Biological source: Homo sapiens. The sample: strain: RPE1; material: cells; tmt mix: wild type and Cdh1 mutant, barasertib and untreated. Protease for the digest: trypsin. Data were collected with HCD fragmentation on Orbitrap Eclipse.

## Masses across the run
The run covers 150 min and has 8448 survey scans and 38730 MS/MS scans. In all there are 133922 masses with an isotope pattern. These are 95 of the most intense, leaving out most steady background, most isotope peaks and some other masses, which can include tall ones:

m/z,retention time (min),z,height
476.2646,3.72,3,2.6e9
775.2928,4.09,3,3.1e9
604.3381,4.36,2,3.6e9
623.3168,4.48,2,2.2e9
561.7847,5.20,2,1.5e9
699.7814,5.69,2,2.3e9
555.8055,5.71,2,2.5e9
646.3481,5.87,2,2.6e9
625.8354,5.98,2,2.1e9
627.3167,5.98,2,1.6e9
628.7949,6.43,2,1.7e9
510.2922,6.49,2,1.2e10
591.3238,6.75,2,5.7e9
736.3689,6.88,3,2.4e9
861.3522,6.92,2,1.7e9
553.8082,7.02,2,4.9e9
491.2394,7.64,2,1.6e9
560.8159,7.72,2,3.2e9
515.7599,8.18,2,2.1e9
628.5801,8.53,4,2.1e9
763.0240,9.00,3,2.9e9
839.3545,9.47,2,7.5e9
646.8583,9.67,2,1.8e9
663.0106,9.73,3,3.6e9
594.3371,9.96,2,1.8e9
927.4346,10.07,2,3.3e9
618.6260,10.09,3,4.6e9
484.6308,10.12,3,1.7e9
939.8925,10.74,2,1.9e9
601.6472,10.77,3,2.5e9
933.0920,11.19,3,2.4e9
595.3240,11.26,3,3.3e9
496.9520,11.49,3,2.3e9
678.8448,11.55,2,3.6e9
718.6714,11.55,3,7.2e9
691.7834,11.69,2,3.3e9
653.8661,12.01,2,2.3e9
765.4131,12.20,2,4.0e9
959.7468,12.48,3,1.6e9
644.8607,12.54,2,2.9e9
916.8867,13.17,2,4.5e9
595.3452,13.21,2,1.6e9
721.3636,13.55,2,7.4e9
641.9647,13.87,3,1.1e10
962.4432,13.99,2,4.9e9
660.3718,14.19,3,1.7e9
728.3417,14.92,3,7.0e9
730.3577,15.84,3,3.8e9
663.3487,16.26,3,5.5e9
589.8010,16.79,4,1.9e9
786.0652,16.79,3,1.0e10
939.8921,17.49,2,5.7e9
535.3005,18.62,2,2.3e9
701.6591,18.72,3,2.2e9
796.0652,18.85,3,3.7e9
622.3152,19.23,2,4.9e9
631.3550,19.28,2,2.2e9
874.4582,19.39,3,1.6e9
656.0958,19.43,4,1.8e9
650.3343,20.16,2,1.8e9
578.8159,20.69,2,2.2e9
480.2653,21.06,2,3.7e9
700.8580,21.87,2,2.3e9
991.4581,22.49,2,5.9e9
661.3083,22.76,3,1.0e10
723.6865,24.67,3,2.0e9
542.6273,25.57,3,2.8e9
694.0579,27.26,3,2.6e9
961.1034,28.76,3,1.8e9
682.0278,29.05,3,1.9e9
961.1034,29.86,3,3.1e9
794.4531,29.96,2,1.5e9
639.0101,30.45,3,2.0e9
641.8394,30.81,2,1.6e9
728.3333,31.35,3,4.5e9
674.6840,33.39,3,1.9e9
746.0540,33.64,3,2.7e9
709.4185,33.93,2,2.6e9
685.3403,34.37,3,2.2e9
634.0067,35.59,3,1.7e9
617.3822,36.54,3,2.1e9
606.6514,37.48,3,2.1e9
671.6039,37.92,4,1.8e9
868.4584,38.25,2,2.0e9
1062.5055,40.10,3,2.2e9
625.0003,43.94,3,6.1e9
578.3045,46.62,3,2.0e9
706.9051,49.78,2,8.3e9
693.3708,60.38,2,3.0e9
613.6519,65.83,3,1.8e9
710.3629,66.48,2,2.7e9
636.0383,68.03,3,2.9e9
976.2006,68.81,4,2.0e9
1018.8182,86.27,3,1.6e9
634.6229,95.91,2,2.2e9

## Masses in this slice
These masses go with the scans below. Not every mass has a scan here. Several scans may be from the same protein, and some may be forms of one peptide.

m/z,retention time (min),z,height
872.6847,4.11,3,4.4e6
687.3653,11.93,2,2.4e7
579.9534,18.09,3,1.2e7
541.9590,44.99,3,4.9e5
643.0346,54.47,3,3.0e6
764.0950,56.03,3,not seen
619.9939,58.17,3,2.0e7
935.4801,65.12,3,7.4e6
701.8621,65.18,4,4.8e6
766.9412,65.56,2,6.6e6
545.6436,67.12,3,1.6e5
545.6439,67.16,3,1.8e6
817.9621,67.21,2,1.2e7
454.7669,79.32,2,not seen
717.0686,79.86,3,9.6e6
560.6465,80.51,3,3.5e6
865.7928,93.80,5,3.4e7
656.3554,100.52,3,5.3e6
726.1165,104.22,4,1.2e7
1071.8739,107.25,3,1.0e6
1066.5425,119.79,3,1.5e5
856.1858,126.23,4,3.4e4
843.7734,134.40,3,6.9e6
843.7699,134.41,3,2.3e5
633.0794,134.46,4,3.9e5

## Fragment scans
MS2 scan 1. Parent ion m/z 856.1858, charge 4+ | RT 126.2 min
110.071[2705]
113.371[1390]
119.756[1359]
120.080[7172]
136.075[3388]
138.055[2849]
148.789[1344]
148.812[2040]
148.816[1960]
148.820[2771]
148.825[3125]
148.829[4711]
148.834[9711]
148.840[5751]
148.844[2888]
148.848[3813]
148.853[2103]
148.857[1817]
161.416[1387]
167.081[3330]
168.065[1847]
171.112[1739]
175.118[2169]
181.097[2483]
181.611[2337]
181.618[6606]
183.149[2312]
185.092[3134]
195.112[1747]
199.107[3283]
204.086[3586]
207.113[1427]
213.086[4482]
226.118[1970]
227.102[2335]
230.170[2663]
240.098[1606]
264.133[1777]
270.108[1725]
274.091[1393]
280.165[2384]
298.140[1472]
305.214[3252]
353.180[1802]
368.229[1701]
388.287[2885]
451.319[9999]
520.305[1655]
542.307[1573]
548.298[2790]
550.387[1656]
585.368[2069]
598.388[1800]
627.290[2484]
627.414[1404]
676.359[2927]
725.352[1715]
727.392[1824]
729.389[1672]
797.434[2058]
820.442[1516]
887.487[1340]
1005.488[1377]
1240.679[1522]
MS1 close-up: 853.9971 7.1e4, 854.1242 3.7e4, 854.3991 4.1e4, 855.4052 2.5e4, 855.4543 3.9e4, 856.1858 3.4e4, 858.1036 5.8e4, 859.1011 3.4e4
First choice: not identified

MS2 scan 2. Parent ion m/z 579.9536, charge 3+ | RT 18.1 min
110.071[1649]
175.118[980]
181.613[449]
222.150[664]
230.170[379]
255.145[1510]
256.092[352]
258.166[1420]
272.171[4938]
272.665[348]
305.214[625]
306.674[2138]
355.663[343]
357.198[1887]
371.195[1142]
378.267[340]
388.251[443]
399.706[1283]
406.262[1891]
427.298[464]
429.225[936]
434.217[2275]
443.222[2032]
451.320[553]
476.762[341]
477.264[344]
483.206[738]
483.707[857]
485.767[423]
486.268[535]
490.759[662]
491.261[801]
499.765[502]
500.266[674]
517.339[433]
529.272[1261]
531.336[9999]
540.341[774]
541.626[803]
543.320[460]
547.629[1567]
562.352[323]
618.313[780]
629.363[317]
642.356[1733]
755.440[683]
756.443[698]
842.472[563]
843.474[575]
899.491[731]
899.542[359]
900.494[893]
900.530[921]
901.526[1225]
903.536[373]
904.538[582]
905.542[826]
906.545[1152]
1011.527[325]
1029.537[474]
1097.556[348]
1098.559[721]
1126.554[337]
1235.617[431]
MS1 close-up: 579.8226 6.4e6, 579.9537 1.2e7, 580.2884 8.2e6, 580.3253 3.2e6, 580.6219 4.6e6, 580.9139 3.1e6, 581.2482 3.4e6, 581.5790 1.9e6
First choice: [TMTpro]-THS[Phospho]EGSLLQEPR, probability 99%
Marked peaks:
| m/z | ion |
|---|---|
| 110.071 | imm H |
| 175.118 | y1+ |
| 255.145 | y2-NH3+ |
| 272.171 | y2+ |
| 305.214 | whole tag |
| 306.674 | b3-H3PO4++ |
| 355.663 | b3++ |
| 371.195 | b4-H3PO4++ |
| 378.267 | a1+ |
| 399.706 | b5-H3PO4++ |
| 406.262 | b1+ |
| 443.222 | b6-H3PO4++ |
| 483.206 | b6-H2O++ |
| 483.707 | b6-H2O++ iso1 |
| 499.765 | b7-H3PO4++ |
| 529.272 | y4+ |
| 543.320 | b2+ |
| 642.356 | y5+ |
| 755.440 | y6+ |
| 842.472 | y7+ |
| 843.474 | y7+ iso1 |
| 899.491 | y8+ |
| 1097.556 | y10-H3PO4+ |

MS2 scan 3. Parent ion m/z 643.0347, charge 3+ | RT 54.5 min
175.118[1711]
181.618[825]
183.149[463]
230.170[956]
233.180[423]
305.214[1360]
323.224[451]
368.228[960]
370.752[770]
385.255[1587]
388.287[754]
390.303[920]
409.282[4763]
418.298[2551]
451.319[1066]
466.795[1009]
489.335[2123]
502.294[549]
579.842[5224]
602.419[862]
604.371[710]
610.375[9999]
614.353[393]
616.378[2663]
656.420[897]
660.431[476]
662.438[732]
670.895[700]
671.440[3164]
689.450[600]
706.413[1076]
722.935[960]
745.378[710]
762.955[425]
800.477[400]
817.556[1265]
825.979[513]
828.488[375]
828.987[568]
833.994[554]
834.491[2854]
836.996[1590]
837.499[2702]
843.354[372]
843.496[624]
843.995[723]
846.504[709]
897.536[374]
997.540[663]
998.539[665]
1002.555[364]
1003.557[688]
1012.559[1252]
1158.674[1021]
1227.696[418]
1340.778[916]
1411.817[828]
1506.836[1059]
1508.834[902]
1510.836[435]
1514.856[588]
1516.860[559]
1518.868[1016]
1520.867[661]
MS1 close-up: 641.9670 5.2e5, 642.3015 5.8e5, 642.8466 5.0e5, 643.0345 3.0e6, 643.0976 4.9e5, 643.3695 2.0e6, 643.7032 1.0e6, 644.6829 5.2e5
First choice: [TMTpro]-LALS[Phospho]PEDK[TMTpro]PIR, probability 99%
Marked peaks:
| m/z | ion |
|---|---|
| 175.118 | y1+ |
| 305.214 | whole tag |
| 368.228 | y3-NH3+ |
| 385.255 | y3+ |
| 390.303 | a1+ |
| 409.282 | y4++ |
| 418.298 | b1+ |
| 466.795 | y5++ |
| 489.335 | b2+ |
| 579.842 | y7++ |
| 602.419 | b3+ |
| 610.375 | p-H3PO4+++ |
| 614.353 | y8-H3PO4++ |
| 670.895 | y9-H3PO4++ |
| 671.440 | b4-H3PO4+ |
| 706.413 | y10-H3PO4++ |
| 722.935 | b8-H3PO4++ |
| 817.556 | y4+ |
| 897.536 | b6-H3PO4+ |
| 1012.559 | b7-H3PO4+ |
| 1158.674 | y7+ |
| 1227.696 | y8-H3PO4+ |
| 1340.778 | y9-H3PO4+ |
| 1411.817 | y10-H3PO4+ |

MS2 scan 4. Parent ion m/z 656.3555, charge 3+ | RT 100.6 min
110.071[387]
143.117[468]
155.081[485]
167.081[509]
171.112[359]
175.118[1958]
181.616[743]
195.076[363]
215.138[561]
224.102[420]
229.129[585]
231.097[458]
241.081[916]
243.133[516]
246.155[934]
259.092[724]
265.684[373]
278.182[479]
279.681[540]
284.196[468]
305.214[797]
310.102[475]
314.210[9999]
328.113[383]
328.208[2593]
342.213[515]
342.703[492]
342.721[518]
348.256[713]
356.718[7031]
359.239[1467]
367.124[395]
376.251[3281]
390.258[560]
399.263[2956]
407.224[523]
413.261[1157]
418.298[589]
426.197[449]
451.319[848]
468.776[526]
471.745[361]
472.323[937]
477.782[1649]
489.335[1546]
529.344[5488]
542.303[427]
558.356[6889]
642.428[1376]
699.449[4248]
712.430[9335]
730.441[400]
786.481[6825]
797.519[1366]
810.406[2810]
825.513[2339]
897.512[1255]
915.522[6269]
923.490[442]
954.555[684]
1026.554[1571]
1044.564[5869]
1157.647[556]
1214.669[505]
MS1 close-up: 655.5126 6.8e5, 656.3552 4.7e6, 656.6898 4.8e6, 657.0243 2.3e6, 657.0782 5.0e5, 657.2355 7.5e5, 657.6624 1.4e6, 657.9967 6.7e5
First choice: [TMTpro]-ALS[Phospho]PGLEESGLGLLAR, probability 99%
Marked peaks:
| m/z | ion |
|---|---|
| 143.117 | int GL-CO |
| 155.081 | int PG |
| 171.112 | int GL |
| 175.118 | y1+ |
| 215.138 | int LE-CO |
| 229.129 | y2-NH3+ |
| 231.097 | int EE-CO |
| 241.081 | int EE-H2O |
| 243.133 | int LE |
| 246.155 | y2+ |
| 259.092 | int EE |
| 284.196 | int LGL |
| 305.214 | whole tag |
| 342.213 | y3-NH3+ |
| 348.256 | a1+ |
| 359.239 | y3+ |
| 376.251 | b1+ |
| 472.323 | y4+ |
| 489.335 | b2+ |
| 529.344 | y5+ |
| 558.356 | b3-H3PO4+ |
| 642.428 | y6+ |
| 699.449 | y7+ |
| 712.430 | b5-H3PO4+ |
| 786.481 | y8+ |
| 810.406 | b5+ |
| 825.513 | b6-H3PO4+ |
| 897.512 | y9-H2O+ |
| 915.522 | y9+ |
| 923.490 | b6+ |
| 954.555 | b7-H3PO4+ |
| 1026.554 | y10-H2O+ |
| 1044.564 | y10+ |
| 1157.647 | y11+ |
| 1214.669 | y12+ |

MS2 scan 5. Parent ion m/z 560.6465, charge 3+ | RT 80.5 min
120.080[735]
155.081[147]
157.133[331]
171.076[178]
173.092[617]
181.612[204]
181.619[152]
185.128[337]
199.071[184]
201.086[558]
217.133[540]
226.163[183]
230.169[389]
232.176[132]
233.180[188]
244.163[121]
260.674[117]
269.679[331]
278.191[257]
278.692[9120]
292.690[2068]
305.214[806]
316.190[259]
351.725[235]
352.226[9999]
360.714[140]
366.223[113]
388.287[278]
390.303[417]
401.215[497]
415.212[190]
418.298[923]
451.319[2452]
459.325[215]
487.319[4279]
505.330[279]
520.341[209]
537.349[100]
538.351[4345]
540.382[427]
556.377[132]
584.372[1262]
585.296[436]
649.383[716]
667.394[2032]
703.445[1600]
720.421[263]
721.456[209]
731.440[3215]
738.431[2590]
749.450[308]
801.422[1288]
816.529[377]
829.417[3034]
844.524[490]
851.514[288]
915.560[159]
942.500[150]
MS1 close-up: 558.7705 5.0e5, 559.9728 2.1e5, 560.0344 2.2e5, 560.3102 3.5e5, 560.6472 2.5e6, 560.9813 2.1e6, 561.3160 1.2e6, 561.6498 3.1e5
First choice: [TMTpro]-LS[Phospho]PFLAESK[TMTpro], probability 99%
Marked peaks:
| m/z | ion |
|---|---|
| 120.080 | imm F |
| 157.133 | int LA-CO |
| 173.092 | int AE-CO |
| 185.128 | int LA |
| 201.086 | int AE |
| 226.163 | y1++ |
| 260.674 | y2-H2O++ |
| 269.679 | y2++ |
| 305.214 | whole tag |
| 360.714 | y4-H2O++ |
| 390.303 | a1+ |
| 418.298 | b1+ |
| 451.319 | y1+ |
| 487.319 | b2-H3PO4+ |
| 520.341 | y2-H2O+ |
| 538.351 | y2+ |
| 584.372 | b3-H3PO4+ |
| 585.296 | b2+ |
| 649.383 | y3-H2O+ |
| 667.394 | y3+ |
| 720.421 | y4-H2O+ |
| 731.440 | b4-H3PO4+ |
| 738.431 | y4+ |
| 801.422 | a4+ |
| 829.417 | b4+ |
| 844.524 | b5-H3PO4+ |
| 851.514 | y5+ |
| 915.560 | b6-H3PO4+ |
| 942.500 | b5+ |

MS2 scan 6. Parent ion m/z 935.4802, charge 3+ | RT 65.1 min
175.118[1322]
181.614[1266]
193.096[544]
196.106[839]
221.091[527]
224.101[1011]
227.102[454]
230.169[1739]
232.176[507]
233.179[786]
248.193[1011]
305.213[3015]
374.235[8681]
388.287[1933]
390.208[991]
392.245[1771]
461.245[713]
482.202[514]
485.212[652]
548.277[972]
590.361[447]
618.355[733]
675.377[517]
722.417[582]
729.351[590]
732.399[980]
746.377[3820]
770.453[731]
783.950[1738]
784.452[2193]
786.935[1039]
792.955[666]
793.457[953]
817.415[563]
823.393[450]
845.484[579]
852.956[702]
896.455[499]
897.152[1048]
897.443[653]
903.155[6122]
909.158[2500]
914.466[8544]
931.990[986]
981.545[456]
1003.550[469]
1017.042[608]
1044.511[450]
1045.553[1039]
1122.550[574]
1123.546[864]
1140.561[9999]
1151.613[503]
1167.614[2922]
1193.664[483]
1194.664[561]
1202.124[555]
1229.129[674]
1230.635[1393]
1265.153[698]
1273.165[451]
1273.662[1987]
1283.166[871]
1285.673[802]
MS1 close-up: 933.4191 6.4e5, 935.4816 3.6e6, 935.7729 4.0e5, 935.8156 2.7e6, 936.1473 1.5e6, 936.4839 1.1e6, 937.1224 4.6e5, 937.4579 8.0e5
First choice: [TMTpro]-S[Phospho]PFGGLGTMK[TMTpro]PEPAPTSAGASR, probability 99%
Marked peaks:
| m/z | ion |
|---|---|
| 175.118 | y1+ |
| 305.213 | whole tag |
| 390.208 | y4+ |
| 461.245 | y5+ |
| 548.277 | y6+ |
| 618.355 | b3-H3PO4+ |
| 675.377 | b4-H3PO4+ |
| 722.417 | int GTMK[TMTpro] |
| 729.351 | y8-NH3+ |
| 732.399 | b5-H3PO4+ |
| 746.377 | y8+ |
| 783.950 | b10-H3PO4++ |
| 784.452 | b10-H3PO4++ iso1 |
| 786.935 | y13++ |
| 817.415 | y9+ |
| 845.484 | b6-H3PO4+ |
| 896.455 | y10-H2O+ |
| 897.443 | y10-NH3+ |
| 914.466 | y10+ |
| 1003.550 | b8-H3PO4+ |
| 1122.550 | y12-H2O+ |
| 1140.561 | y12+ |

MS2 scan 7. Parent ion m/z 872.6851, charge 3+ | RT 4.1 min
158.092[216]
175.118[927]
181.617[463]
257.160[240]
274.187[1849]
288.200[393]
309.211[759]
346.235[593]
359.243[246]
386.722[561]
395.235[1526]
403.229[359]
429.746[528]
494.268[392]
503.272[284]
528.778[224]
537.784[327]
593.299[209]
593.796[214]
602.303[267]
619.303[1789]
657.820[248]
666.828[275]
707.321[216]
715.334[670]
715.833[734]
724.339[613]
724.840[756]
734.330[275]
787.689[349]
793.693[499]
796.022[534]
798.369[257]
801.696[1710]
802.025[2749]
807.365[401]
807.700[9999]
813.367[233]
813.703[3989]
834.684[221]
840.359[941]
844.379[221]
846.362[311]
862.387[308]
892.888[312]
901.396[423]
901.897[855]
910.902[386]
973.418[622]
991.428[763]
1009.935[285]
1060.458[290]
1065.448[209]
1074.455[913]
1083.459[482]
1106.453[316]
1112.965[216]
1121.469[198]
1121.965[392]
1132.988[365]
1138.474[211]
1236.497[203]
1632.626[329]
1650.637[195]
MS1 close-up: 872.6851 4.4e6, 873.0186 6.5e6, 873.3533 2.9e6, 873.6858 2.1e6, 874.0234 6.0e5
First choice: [TMTpro]-RRGDS[Phospho]ES[Phospho]EEDEQDSEEVR, probability 95%
Marked peaks:
| m/z | ion |
|---|---|
| 158.092 | y1-NH3+ |
| 175.118 | y1+ |
| 257.160 | y2-NH3+ |
| 274.187 | y2+ |
| 309.211 | b2++ |
| 386.722 | b4-NH3++ |
| 395.235 | b4++ |
| 403.229 | y3+ |
| 429.746 | b5-H3PO4++ |
| 494.268 | b6-H3PO4++ |
| 619.303 | y5+ |
| 734.330 | y6+ |
| 844.379 | y7-H2O+ |
| 862.387 | y7+ |
| 973.418 | y8-H2O+ |
| 991.428 | y8+ |
| 1106.453 | y9+ |

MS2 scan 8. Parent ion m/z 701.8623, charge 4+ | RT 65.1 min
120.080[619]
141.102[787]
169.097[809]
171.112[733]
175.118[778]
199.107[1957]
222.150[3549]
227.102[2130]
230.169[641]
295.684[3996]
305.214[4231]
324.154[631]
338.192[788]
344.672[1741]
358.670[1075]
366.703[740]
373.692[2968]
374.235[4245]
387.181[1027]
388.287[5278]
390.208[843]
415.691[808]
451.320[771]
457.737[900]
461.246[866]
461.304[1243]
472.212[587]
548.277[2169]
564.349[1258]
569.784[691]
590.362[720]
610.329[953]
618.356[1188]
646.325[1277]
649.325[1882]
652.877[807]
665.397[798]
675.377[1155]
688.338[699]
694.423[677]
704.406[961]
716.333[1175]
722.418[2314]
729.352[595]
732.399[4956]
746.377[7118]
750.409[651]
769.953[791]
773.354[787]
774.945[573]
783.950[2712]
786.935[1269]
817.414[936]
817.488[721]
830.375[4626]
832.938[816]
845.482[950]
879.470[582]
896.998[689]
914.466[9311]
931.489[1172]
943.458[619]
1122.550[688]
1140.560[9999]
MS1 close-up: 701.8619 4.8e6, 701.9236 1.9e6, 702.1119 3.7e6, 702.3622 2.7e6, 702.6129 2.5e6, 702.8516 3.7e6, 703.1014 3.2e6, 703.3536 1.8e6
The same neutral mass as scan 6, at another charge and at about the same time. The peaks in common include scan 6's y4+, y5+, y6+, y8+, y9+, y10+, y12+ and y13++.
First choice: [TMTpro]-S[Phospho]PFGGLGTMK[TMTpro]PEPAPTSAGASR, probability 99%
Marked peaks:
| m/z | ion |
|---|---|
| 120.080 | imm F |
| 141.102 | int PA-CO |
| 169.097 | int PA |
| 171.112 | int GL |
| 175.118 | y1+ |
| 199.107 | int PT |
| 227.102 | int PE |
| 305.214 | whole tag |
| 324.154 | int PEP |
| 373.692 | y8++ |
| 390.208 | y4+ |
| 457.737 | y10++ |
| 461.246 | y5+ |
| 472.212 | b1+ |
| 548.277 | y6+ |
| 564.349 | int MK[TMTpro] |
| 618.356 | b3-H3PO4+ |
| 649.325 | y7+ |
| 665.397 | int TMK[TMTpro] |
| 675.377 | b4-H3PO4+ |
| 688.338 | a3+ |
| 716.333 | b3+ |
| 722.418 | int GTMK[TMTpro] |
| 729.352 | y8-NH3+ |
| 732.399 | b5-H3PO4+ |
| 746.377 | y8+ |
| 773.354 | b4+ |
| 783.950 | b10-H3PO4++ |
| 786.935 | y13++ |
| 817.414 | y9+ |
| 830.375 | b5+ |
| 832.938 | b10++ |
| 845.482 | b6-H3PO4+ |
| 896.998 | b12-H3PO4++ |
| 914.466 | y10+ |
| 931.489 | y16++ |
| 943.458 | b6+ |
| 1122.550 | y12-H2O+ |
| 1140.560 | y12+ |

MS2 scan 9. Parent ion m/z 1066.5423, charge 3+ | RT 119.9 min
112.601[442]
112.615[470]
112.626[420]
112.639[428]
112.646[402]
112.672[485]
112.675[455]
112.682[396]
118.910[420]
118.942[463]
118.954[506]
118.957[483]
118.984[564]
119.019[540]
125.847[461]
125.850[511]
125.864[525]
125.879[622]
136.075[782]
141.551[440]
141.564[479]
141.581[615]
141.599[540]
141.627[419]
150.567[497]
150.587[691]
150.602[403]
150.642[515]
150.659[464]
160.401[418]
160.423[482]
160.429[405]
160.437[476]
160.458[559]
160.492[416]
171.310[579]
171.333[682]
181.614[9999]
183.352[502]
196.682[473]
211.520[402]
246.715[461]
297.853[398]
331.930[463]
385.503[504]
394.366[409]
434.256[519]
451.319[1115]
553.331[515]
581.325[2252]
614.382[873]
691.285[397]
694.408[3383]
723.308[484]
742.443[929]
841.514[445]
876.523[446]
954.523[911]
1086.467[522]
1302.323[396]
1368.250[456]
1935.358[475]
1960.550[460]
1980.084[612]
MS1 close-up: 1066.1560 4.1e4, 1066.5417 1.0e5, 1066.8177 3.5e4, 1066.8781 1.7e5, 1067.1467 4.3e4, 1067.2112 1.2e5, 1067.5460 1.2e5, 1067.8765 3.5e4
First choice: [TMTpro]-EFIPYMANEYNFQYELVQYK[TMTpro], probability 90%
Marked peaks:
| m/z | ion |
|---|---|
| 136.075 | imm Y |
| 434.256 | b1+ |
| 451.319 | y1+ |
| 553.331 | a2+ |
| 581.325 | b2+ |
| 614.382 | y2+ |
| 694.408 | b3+ |
| 742.443 | y3+ |
| 841.514 | y4+ |
| 954.523 | b5+ |

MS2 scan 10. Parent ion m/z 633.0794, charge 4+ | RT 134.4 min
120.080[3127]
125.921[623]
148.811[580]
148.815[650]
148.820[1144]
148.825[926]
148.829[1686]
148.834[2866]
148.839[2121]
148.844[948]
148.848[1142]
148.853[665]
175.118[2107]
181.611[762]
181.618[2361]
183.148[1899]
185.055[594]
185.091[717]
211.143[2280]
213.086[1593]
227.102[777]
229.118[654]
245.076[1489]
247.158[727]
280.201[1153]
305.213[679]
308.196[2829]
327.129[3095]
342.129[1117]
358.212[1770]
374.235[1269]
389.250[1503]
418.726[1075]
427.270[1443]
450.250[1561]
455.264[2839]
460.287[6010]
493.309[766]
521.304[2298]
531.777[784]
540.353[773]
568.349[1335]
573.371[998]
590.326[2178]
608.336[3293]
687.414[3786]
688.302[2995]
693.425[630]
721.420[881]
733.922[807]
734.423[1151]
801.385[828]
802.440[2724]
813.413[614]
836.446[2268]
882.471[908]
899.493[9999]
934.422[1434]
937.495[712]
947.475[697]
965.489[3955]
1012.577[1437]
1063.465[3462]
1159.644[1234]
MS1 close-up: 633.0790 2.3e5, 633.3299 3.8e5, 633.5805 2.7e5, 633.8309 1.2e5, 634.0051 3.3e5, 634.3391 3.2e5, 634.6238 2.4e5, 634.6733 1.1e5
First choice: [TMTpro]-S[Phospho]FSLDEPPLFIPDNIATIR, probability 99%
Marked peaks:
| m/z | ion |
|---|---|
| 120.080 | imm F |
| 175.118 | y1+ |
| 183.148 | int PL-CO |
| 185.091 | int PD-CO |
| 211.143 | int PL |
| 213.086 | int PD |
| 227.102 | int EP |
| 229.118 | int LD |
| 245.076 | int DE |
| 305.213 | whole tag |
| 308.196 | int PPL |
| 327.129 | int PDN |
| 342.129 | int DEP |
| 358.212 | int PLF |
| 389.250 | y3+ |
| 450.250 | y8++ |
| 455.264 | int PPLF |
| 460.287 | y4+ |
| 521.304 | b2-H3PO4+ |
| 568.349 | int PPLFI |
| 573.371 | y5+ |
| 608.336 | b3-H3PO4+ |
| 687.414 | y6+ |
| 688.302 | b3-H2O+ |
| 721.420 | b4-H3PO4+ |
| 733.922 | y13++ |
| 734.423 | y13++ iso1 |
| 801.385 | b4-H2O+ |
| 802.440 | y7+ |
| 836.446 | b5-H3PO4+ |
| 882.471 | y8-NH3+ |
| 899.493 | y8+ |
| 934.422 | b5+ |
| 965.489 | b6-H3PO4+ |
| 1012.577 | y9+ |
| 1063.465 | b6+ |
| 1159.644 | y10+ |

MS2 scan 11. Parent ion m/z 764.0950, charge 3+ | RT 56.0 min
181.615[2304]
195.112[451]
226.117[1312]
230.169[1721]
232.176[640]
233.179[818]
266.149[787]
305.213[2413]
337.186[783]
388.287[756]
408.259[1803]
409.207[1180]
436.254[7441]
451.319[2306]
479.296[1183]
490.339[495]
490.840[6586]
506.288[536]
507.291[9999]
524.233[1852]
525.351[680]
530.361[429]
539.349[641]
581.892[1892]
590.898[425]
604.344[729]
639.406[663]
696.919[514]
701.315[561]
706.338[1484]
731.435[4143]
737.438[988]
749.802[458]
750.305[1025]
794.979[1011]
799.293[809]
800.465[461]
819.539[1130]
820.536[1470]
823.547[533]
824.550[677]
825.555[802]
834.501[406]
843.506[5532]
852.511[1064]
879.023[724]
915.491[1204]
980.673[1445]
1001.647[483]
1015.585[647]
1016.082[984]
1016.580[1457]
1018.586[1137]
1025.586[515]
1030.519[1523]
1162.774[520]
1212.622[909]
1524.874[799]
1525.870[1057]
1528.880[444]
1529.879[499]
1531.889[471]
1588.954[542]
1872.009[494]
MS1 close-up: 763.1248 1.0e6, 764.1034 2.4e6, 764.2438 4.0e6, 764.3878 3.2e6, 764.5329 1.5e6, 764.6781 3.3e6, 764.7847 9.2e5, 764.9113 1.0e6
First choice: [TMTpro]-MAPPVDDLS[Phospho]PK[TMTpro]K[TMTpro], probability 99%
Marked peaks:
| m/z | ion |
|---|---|
| 195.112 | int PP |
| 266.149 | int APP |
| 305.213 | whole tag |
| 408.259 | a1+ |
| 409.207 | int PPVD |
| 436.254 | b1+ |
| 451.319 | y1+ |
| 479.296 | a2+ |
| 490.840 | y3++ |
| 507.291 | b2+ |
| 524.233 | int PPVDD |
| 525.351 | y4-H3PO4++ |
| 530.361 | int PK[TMTpro] |
| 581.892 | y5-H3PO4++ |
| 604.344 | b3+ |
| 639.406 | y6-H3PO4++ |
| 696.919 | y7-H3PO4++ |
| 731.435 | p-H3PO4+++ |
| 794.979 | y9-H3PO4++ |
| 800.465 | b5+ |
| 843.506 | y10-H3PO4++ |
| 879.023 | y11-H3PO4++ |
| 915.491 | b6+ |
| 980.673 | y3+ |
| 1030.519 | b7+ |
| 1162.774 | y5-H3PO4+ |
| 1212.622 | b9-H3PO4+ |
| 1588.954 | y9-H3PO4+ |

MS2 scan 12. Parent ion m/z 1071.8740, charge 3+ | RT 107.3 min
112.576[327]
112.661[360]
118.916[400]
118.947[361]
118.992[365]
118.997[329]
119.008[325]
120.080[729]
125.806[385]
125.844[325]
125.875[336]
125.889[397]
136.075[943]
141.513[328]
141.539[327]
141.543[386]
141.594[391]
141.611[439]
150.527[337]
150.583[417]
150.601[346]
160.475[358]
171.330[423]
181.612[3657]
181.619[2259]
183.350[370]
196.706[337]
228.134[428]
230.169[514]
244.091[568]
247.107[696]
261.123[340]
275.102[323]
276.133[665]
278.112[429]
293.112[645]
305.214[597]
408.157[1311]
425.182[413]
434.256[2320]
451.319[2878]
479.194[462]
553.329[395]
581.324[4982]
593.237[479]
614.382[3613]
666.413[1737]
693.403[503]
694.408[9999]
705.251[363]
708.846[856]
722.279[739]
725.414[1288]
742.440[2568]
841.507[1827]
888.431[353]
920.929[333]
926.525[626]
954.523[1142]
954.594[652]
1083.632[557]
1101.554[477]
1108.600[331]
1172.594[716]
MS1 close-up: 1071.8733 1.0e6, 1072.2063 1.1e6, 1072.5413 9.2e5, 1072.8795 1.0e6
Compared with scan 9, this peptide measures about 16.00 Da heavier. Recurring here: scan 9's b1+, b2+, b3+, b5+, y1+, y2+, y3+ and y4+.
First choice: [TMTpro]-EFIPYM[Oxidation]ANEYNFQYELVQYK[TMTpro], probability 99%
Marked peaks:
| m/z | ion |
|---|---|
| 120.080 | imm F |
| 136.075 | imm Y |
| 228.134 | int VQ |
| 244.091 | int NE |
| 261.123 | int PY |
| 275.102 | int EY-H2O |
| 276.133 | int FQ |
| 278.112 | int YN |
| 293.112 | int EY |
| 305.214 | whole tag |
| 408.157 | int PYM[Oxidation] |
| 425.182 | int YNF |
| 434.256 | b1+ |
| 451.319 | y1+ |
| 479.194 | int PYM[Oxidation]A |
| 553.329 | a2+ |
| 581.324 | b2+ |
| 593.237 | int PYM[Oxidation]AN |
| 614.382 | y2+ |
| 666.413 | a3+ |
| 694.408 | b3+ |
| 722.279 | int PYM[Oxidation]ANE |
| 725.414 | y3-NH3+ |
| 742.440 | y3+ |
| 841.507 | y4+ |
| 926.525 | a5+ |
| 954.523 | b5+ |
| 954.594 | y5+ |
| 1083.632 | y6+ |
| 1101.554 | b6+ |
| 1108.600 | b7-CH4SO+ |
| 1172.594 | b7+ |

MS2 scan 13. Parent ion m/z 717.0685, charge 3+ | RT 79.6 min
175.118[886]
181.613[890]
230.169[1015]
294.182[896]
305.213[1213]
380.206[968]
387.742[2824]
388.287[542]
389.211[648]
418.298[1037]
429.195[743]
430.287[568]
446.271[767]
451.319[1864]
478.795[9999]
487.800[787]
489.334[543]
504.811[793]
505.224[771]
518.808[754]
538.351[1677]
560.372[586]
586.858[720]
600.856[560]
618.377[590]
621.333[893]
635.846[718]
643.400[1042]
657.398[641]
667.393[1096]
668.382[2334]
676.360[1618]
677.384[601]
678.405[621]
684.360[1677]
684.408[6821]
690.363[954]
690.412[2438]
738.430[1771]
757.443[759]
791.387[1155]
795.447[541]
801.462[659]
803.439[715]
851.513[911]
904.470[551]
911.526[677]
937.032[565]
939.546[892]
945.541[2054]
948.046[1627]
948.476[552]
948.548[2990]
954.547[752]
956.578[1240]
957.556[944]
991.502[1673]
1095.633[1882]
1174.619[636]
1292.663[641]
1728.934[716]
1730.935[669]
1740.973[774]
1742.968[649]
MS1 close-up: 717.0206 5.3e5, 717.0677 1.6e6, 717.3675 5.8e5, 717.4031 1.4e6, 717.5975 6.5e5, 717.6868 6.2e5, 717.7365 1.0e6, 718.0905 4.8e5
Compared with scan 5, this peptide measures about 469.27 Da heavier. Shared peaks include scan 5's b1+, y1+, y2+, y3+, y4+ and y5+.
First choice: [TMTpro]-LAERLS[Phospho]PFLAESK[TMTpro], probability 99%
Marked peaks:
| m/z | ion |
|---|---|
| 305.213 | whole tag |
| 387.742 | b4++ |
| 418.298 | b1+ |
| 451.319 | y1+ |
| 478.795 | b6-H3PO4++ |
| 489.334 | b2+ |
| 538.351 | y2+ |
| 600.856 | b8-H3PO4++ |
| 618.377 | b3+ |
| 657.398 | b9-H3PO4++ |
| 667.393 | y3+ |
| 684.408 | p-H3PO4+++ |
| 738.430 | y4+ |
| 851.513 | y5+ |
| 956.578 | b6-H3PO4+ |
| 1095.633 | y7+ |

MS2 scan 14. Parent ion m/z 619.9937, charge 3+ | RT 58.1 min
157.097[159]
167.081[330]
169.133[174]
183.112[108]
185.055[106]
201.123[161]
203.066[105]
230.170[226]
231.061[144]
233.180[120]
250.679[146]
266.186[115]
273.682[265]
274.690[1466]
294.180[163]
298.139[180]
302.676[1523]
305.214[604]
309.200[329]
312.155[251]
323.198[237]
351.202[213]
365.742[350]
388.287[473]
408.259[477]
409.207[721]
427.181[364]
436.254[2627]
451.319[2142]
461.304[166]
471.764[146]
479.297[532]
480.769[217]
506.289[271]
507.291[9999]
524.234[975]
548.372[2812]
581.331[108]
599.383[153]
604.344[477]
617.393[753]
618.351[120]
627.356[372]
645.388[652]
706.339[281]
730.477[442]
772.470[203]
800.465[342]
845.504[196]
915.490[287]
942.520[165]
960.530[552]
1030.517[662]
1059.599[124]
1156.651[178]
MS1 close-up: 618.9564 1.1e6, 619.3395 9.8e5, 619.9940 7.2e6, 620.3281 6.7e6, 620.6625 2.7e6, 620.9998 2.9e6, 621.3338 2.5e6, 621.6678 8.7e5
Against scan 11, this peptide measures about 432.30 Da lighter. Shared peaks include that scan's b1+, b2+, b3+, b5+, b6+, b7+ and y1+. Moved by the same mass, divided by the ion's charge: that scan's y3+ to 548.372 (y2+ here), y3++ to 274.690 (y2++ here).
First choice: [TMTpro]-MAPPVDDLS[Phospho]PK[TMTpro], probability 99%
Marked peaks:
| m/z | ion |
|---|---|
| 203.066 | int DD-CO |
| 231.061 | int DD |
| 274.690 | y2++ |
| 294.180 | int PPV |
| 305.214 | whole tag |
| 309.200 | y3-H3PO4++ |
| 312.155 | int PVD |
| 365.742 | y4-H3PO4++ |
| 408.259 | a1+ |
| 409.207 | int PPVD |
| 427.181 | int PVDD |
| 436.254 | b1+ |
| 451.319 | y1+ |
| 479.297 | a2+ |
| 480.769 | y6-H3PO4++ |
| 507.291 | b2+ |
| 524.234 | int PPVDD |
| 548.372 | y2+ |
| 604.344 | b3+ |
| 617.393 | y3-H3PO4+ |
| 627.356 | y9-H3PO4++ |
| 730.477 | y4-H3PO4+ |
| 772.470 | a5+ |
| 800.465 | b5+ |
| 845.504 | y5-H3PO4+ |
| 915.490 | b6+ |
| 960.530 | y6-H3PO4+ |
| 1030.517 | b7+ |
| 1059.599 | y7-H3PO4+ |
| 1156.651 | y8-H3PO4+ |

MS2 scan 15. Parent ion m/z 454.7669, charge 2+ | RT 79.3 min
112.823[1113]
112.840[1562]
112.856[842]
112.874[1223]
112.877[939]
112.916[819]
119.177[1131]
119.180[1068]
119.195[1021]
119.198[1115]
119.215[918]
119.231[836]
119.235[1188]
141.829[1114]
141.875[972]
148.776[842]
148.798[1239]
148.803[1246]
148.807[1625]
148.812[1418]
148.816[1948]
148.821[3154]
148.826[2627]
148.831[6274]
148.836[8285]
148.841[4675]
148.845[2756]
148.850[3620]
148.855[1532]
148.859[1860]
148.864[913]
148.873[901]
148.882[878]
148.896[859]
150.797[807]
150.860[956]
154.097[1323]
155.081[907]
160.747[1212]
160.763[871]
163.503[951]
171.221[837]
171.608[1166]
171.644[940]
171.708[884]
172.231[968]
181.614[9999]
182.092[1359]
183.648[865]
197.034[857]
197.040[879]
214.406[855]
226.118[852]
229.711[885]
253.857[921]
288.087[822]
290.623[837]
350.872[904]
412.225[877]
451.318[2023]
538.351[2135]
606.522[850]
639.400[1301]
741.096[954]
First choice: no reliable match

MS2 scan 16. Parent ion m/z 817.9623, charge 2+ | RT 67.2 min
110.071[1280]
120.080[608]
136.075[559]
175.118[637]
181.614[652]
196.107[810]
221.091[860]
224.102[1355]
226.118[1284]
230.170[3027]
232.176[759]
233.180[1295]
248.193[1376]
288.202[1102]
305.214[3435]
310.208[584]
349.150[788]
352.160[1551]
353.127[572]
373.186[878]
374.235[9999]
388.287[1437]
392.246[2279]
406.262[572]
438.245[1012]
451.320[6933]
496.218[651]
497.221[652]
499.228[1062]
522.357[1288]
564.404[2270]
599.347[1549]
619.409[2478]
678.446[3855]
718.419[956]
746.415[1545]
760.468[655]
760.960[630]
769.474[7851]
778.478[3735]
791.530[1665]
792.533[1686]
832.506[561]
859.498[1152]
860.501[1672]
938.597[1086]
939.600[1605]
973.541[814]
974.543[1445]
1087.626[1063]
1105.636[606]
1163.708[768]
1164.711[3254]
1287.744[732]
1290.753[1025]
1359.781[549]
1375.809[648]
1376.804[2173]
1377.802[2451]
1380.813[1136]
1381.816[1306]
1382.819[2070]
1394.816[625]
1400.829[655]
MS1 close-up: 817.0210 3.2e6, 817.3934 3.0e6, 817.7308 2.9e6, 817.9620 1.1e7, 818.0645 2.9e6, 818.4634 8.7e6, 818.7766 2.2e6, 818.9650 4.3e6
First choice: [TMTpro]-S[Phospho]PQFINLK[TMTpro], probability 99%
Marked peaks:
| m/z | ion |
|---|---|
| 120.080 | imm F |
| 305.214 | whole tag |
| 373.186 | int PQF |
| 451.320 | y1+ |
| 564.404 | y2+ |
| 599.347 | b3-H3PO4+ |
| 678.446 | y3+ |
| 746.415 | b4-H3PO4+ |
| 791.530 | y4+ |
| 792.533 | y4+ iso1 |
| 859.498 | b5-H3PO4+ |
| 938.597 | y5+ |
| 973.541 | b6-H3PO4+ |
| 1163.708 | y7+ |

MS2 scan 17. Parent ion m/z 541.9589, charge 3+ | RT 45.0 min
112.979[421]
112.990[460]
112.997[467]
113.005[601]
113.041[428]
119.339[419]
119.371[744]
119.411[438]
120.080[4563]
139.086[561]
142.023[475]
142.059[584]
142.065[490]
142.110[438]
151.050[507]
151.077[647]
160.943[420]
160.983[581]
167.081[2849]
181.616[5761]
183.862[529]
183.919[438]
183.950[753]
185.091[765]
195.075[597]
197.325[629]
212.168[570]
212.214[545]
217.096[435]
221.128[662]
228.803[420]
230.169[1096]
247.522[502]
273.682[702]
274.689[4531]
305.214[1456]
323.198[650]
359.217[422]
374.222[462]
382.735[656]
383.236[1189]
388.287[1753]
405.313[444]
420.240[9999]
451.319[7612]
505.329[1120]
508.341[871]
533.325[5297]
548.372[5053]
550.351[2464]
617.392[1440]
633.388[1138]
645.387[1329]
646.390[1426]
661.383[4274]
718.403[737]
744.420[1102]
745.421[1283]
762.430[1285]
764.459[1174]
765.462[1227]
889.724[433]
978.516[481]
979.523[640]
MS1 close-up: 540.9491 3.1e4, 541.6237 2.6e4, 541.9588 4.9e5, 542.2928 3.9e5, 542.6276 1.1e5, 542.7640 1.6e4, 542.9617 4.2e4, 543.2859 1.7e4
First choice: [TMTpro]-DLQTFS[Phospho]PK[TMTpro], probability 99%
Marked peaks:
| m/z | ion |
|---|---|
| 120.080 | imm F |
| 274.689 | y2++ |
| 305.214 | whole tag |
| 382.735 | y4-H3PO4++ |
| 420.240 | b1+ |
| 451.319 | y1+ |
| 505.329 | a2+ |
| 533.325 | b2+ |
| 548.372 | y2+ |
| 617.392 | y3-H3PO4+ |
| 633.388 | a3+ |
| 661.383 | b3+ |
| 744.420 | b4-H2O+ |
| 762.430 | b4+ |
| 764.459 | y4-H3PO4+ |
| 978.516 | b6-H3PO4+ |

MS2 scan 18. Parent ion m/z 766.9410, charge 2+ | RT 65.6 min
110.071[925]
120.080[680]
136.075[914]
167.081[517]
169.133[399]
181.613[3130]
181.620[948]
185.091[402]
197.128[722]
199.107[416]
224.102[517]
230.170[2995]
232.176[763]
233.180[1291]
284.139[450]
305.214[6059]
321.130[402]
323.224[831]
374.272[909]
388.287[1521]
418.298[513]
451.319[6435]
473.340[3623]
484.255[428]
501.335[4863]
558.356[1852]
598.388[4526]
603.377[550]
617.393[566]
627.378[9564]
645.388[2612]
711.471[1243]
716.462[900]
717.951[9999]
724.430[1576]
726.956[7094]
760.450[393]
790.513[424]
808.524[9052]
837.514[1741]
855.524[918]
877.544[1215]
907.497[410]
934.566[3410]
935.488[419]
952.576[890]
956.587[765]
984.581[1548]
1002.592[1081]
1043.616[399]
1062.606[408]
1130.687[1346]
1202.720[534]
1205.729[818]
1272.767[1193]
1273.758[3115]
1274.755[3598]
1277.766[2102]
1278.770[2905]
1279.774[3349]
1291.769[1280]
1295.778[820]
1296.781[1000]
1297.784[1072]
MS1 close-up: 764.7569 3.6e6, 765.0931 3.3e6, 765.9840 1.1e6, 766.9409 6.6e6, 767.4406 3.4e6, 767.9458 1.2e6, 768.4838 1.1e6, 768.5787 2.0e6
First choice: [TMTpro]-PVGS[Phospho]PLFK[TMTpro], probability 99%
Marked peaks:
| m/z | ion |
|---|---|
| 120.080 | imm F |
| 305.214 | whole tag |
| 374.272 | a1+ |
| 451.319 | y1+ |
| 473.340 | a2+ |
| 501.335 | b2+ |
| 558.356 | b3+ |
| 598.388 | y2+ |
| 627.378 | b4-H3PO4+ |
| 711.471 | y3+ |
| 717.951 | p-H3PO4++ |
| 724.430 | b5-H3PO4+ |
| 790.513 | y4-H2O+ |
| 808.524 | y4+ |
| 837.514 | b6-H3PO4+ |
| 877.544 | y5-H3PO4+ |
| 907.497 | a6+ |
| 934.566 | y6-H3PO4+ |
| 935.488 | b6+ |
| 984.581 | b7-H3PO4+ |

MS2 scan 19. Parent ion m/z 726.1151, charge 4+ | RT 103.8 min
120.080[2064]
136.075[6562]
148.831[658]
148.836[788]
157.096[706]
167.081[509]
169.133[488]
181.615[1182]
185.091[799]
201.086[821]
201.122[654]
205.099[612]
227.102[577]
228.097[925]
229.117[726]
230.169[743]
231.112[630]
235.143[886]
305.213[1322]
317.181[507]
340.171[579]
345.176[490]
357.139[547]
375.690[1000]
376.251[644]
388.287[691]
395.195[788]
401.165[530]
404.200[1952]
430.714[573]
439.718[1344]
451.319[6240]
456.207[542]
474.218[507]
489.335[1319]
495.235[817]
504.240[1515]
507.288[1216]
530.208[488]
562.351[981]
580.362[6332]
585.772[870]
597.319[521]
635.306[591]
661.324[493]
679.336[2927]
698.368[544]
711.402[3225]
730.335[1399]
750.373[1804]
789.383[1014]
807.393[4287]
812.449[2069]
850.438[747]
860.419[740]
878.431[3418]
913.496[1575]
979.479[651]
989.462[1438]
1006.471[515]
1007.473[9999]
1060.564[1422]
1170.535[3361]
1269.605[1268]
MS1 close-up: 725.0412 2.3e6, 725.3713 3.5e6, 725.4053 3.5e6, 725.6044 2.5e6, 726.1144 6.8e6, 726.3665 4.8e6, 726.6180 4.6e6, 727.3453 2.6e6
First choice: unassigned

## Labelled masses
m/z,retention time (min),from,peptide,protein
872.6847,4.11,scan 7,[TMTpro]-RRGDS[Phospho]ES[Phospho]EEDEQDSEEVR,C9orf78
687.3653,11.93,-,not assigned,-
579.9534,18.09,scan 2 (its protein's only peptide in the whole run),[TMTpro]-THS[Phospho]EGSLLQEPR,RGS3 (rests on one peptide)
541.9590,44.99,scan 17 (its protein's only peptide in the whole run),[TMTpro]-DLQTFS[Phospho]PK[TMTpro],POLI (rests on one peptide)
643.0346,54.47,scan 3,[TMTpro]-LALS[Phospho]PEDK[TMTpro]PIR,TNRC18
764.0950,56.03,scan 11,[TMTpro]-MAPPVDDLS[Phospho]PK[TMTpro]K[TMTpro],PHF3
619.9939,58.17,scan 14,[TMTpro]-MAPPVDDLS[Phospho]PK[TMTpro],PHF3
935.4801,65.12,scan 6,[TMTpro]-S[Phospho]PFGGLGTMK[TMTpro]PEPAPTSAGASR,TNRC18
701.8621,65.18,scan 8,[TMTpro]-S[Phospho]PFGGLGTMK[TMTpro]PEPAPTSAGASR,TNRC18
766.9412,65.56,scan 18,[TMTpro]-PVGS[Phospho]PLFK[TMTpro],PHF3
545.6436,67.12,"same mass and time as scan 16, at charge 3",[TMTpro]-S[Phospho]PQFINLK[TMTpro],PHF3
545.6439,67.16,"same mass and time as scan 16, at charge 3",[TMTpro]-S[Phospho]PQFINLK[TMTpro],PHF3
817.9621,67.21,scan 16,[TMTpro]-S[Phospho]PQFINLK[TMTpro],PHF3
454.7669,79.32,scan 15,not assigned,-
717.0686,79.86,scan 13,[TMTpro]-LAERLS[Phospho]PFLAESK[TMTpro],TNRC18
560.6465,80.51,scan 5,[TMTpro]-LS[Phospho]PFLAESK[TMTpro],TNRC18
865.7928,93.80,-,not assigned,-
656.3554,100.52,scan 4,[TMTpro]-ALS[Phospho]PGLEESGLGLLAR,TNRC18
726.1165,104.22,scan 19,not assigned,-
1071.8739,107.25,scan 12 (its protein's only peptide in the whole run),[TMTpro]-EFIPYM[Oxidation]ANEYNFQYELVQYK[TMTpro],UGGT1 (rests on one peptide)
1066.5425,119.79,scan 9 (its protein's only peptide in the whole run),[TMTpro]-EFIPYMANEYNFQYELVQYK[TMTpro],UGGT1 (rests on one peptide)
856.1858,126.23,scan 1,not assigned,-
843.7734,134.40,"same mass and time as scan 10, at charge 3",[TMTpro]-S[Phospho]FSLDEPPLFIPDNIATIR,PHF3
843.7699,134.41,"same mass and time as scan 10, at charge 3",[TMTpro]-S[Phospho]FSLDEPPLFIPDNIATIR,PHF3
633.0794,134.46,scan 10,[TMTpro]-S[Phospho]FSLDEPPLFIPDNIATIR,PHF3

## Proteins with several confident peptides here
- Scans 3, 4, 5, 6, 8 and 13: 5 peptides of Trinucleotide repeat-containing gene 18 protein (TNRC18, O15417). These scans cover residues 258-270, 611-632, 1124-1134 and 1855-1870 of its 2968 residues.
- Scans 10, 11, 14, 16 and 18: 5 peptides of PHD finger protein 3 (PHF3, Q92576). These scans cover residues 280-287, 680-698, 1125-1136 and 1642-1649 of its 2039 residues.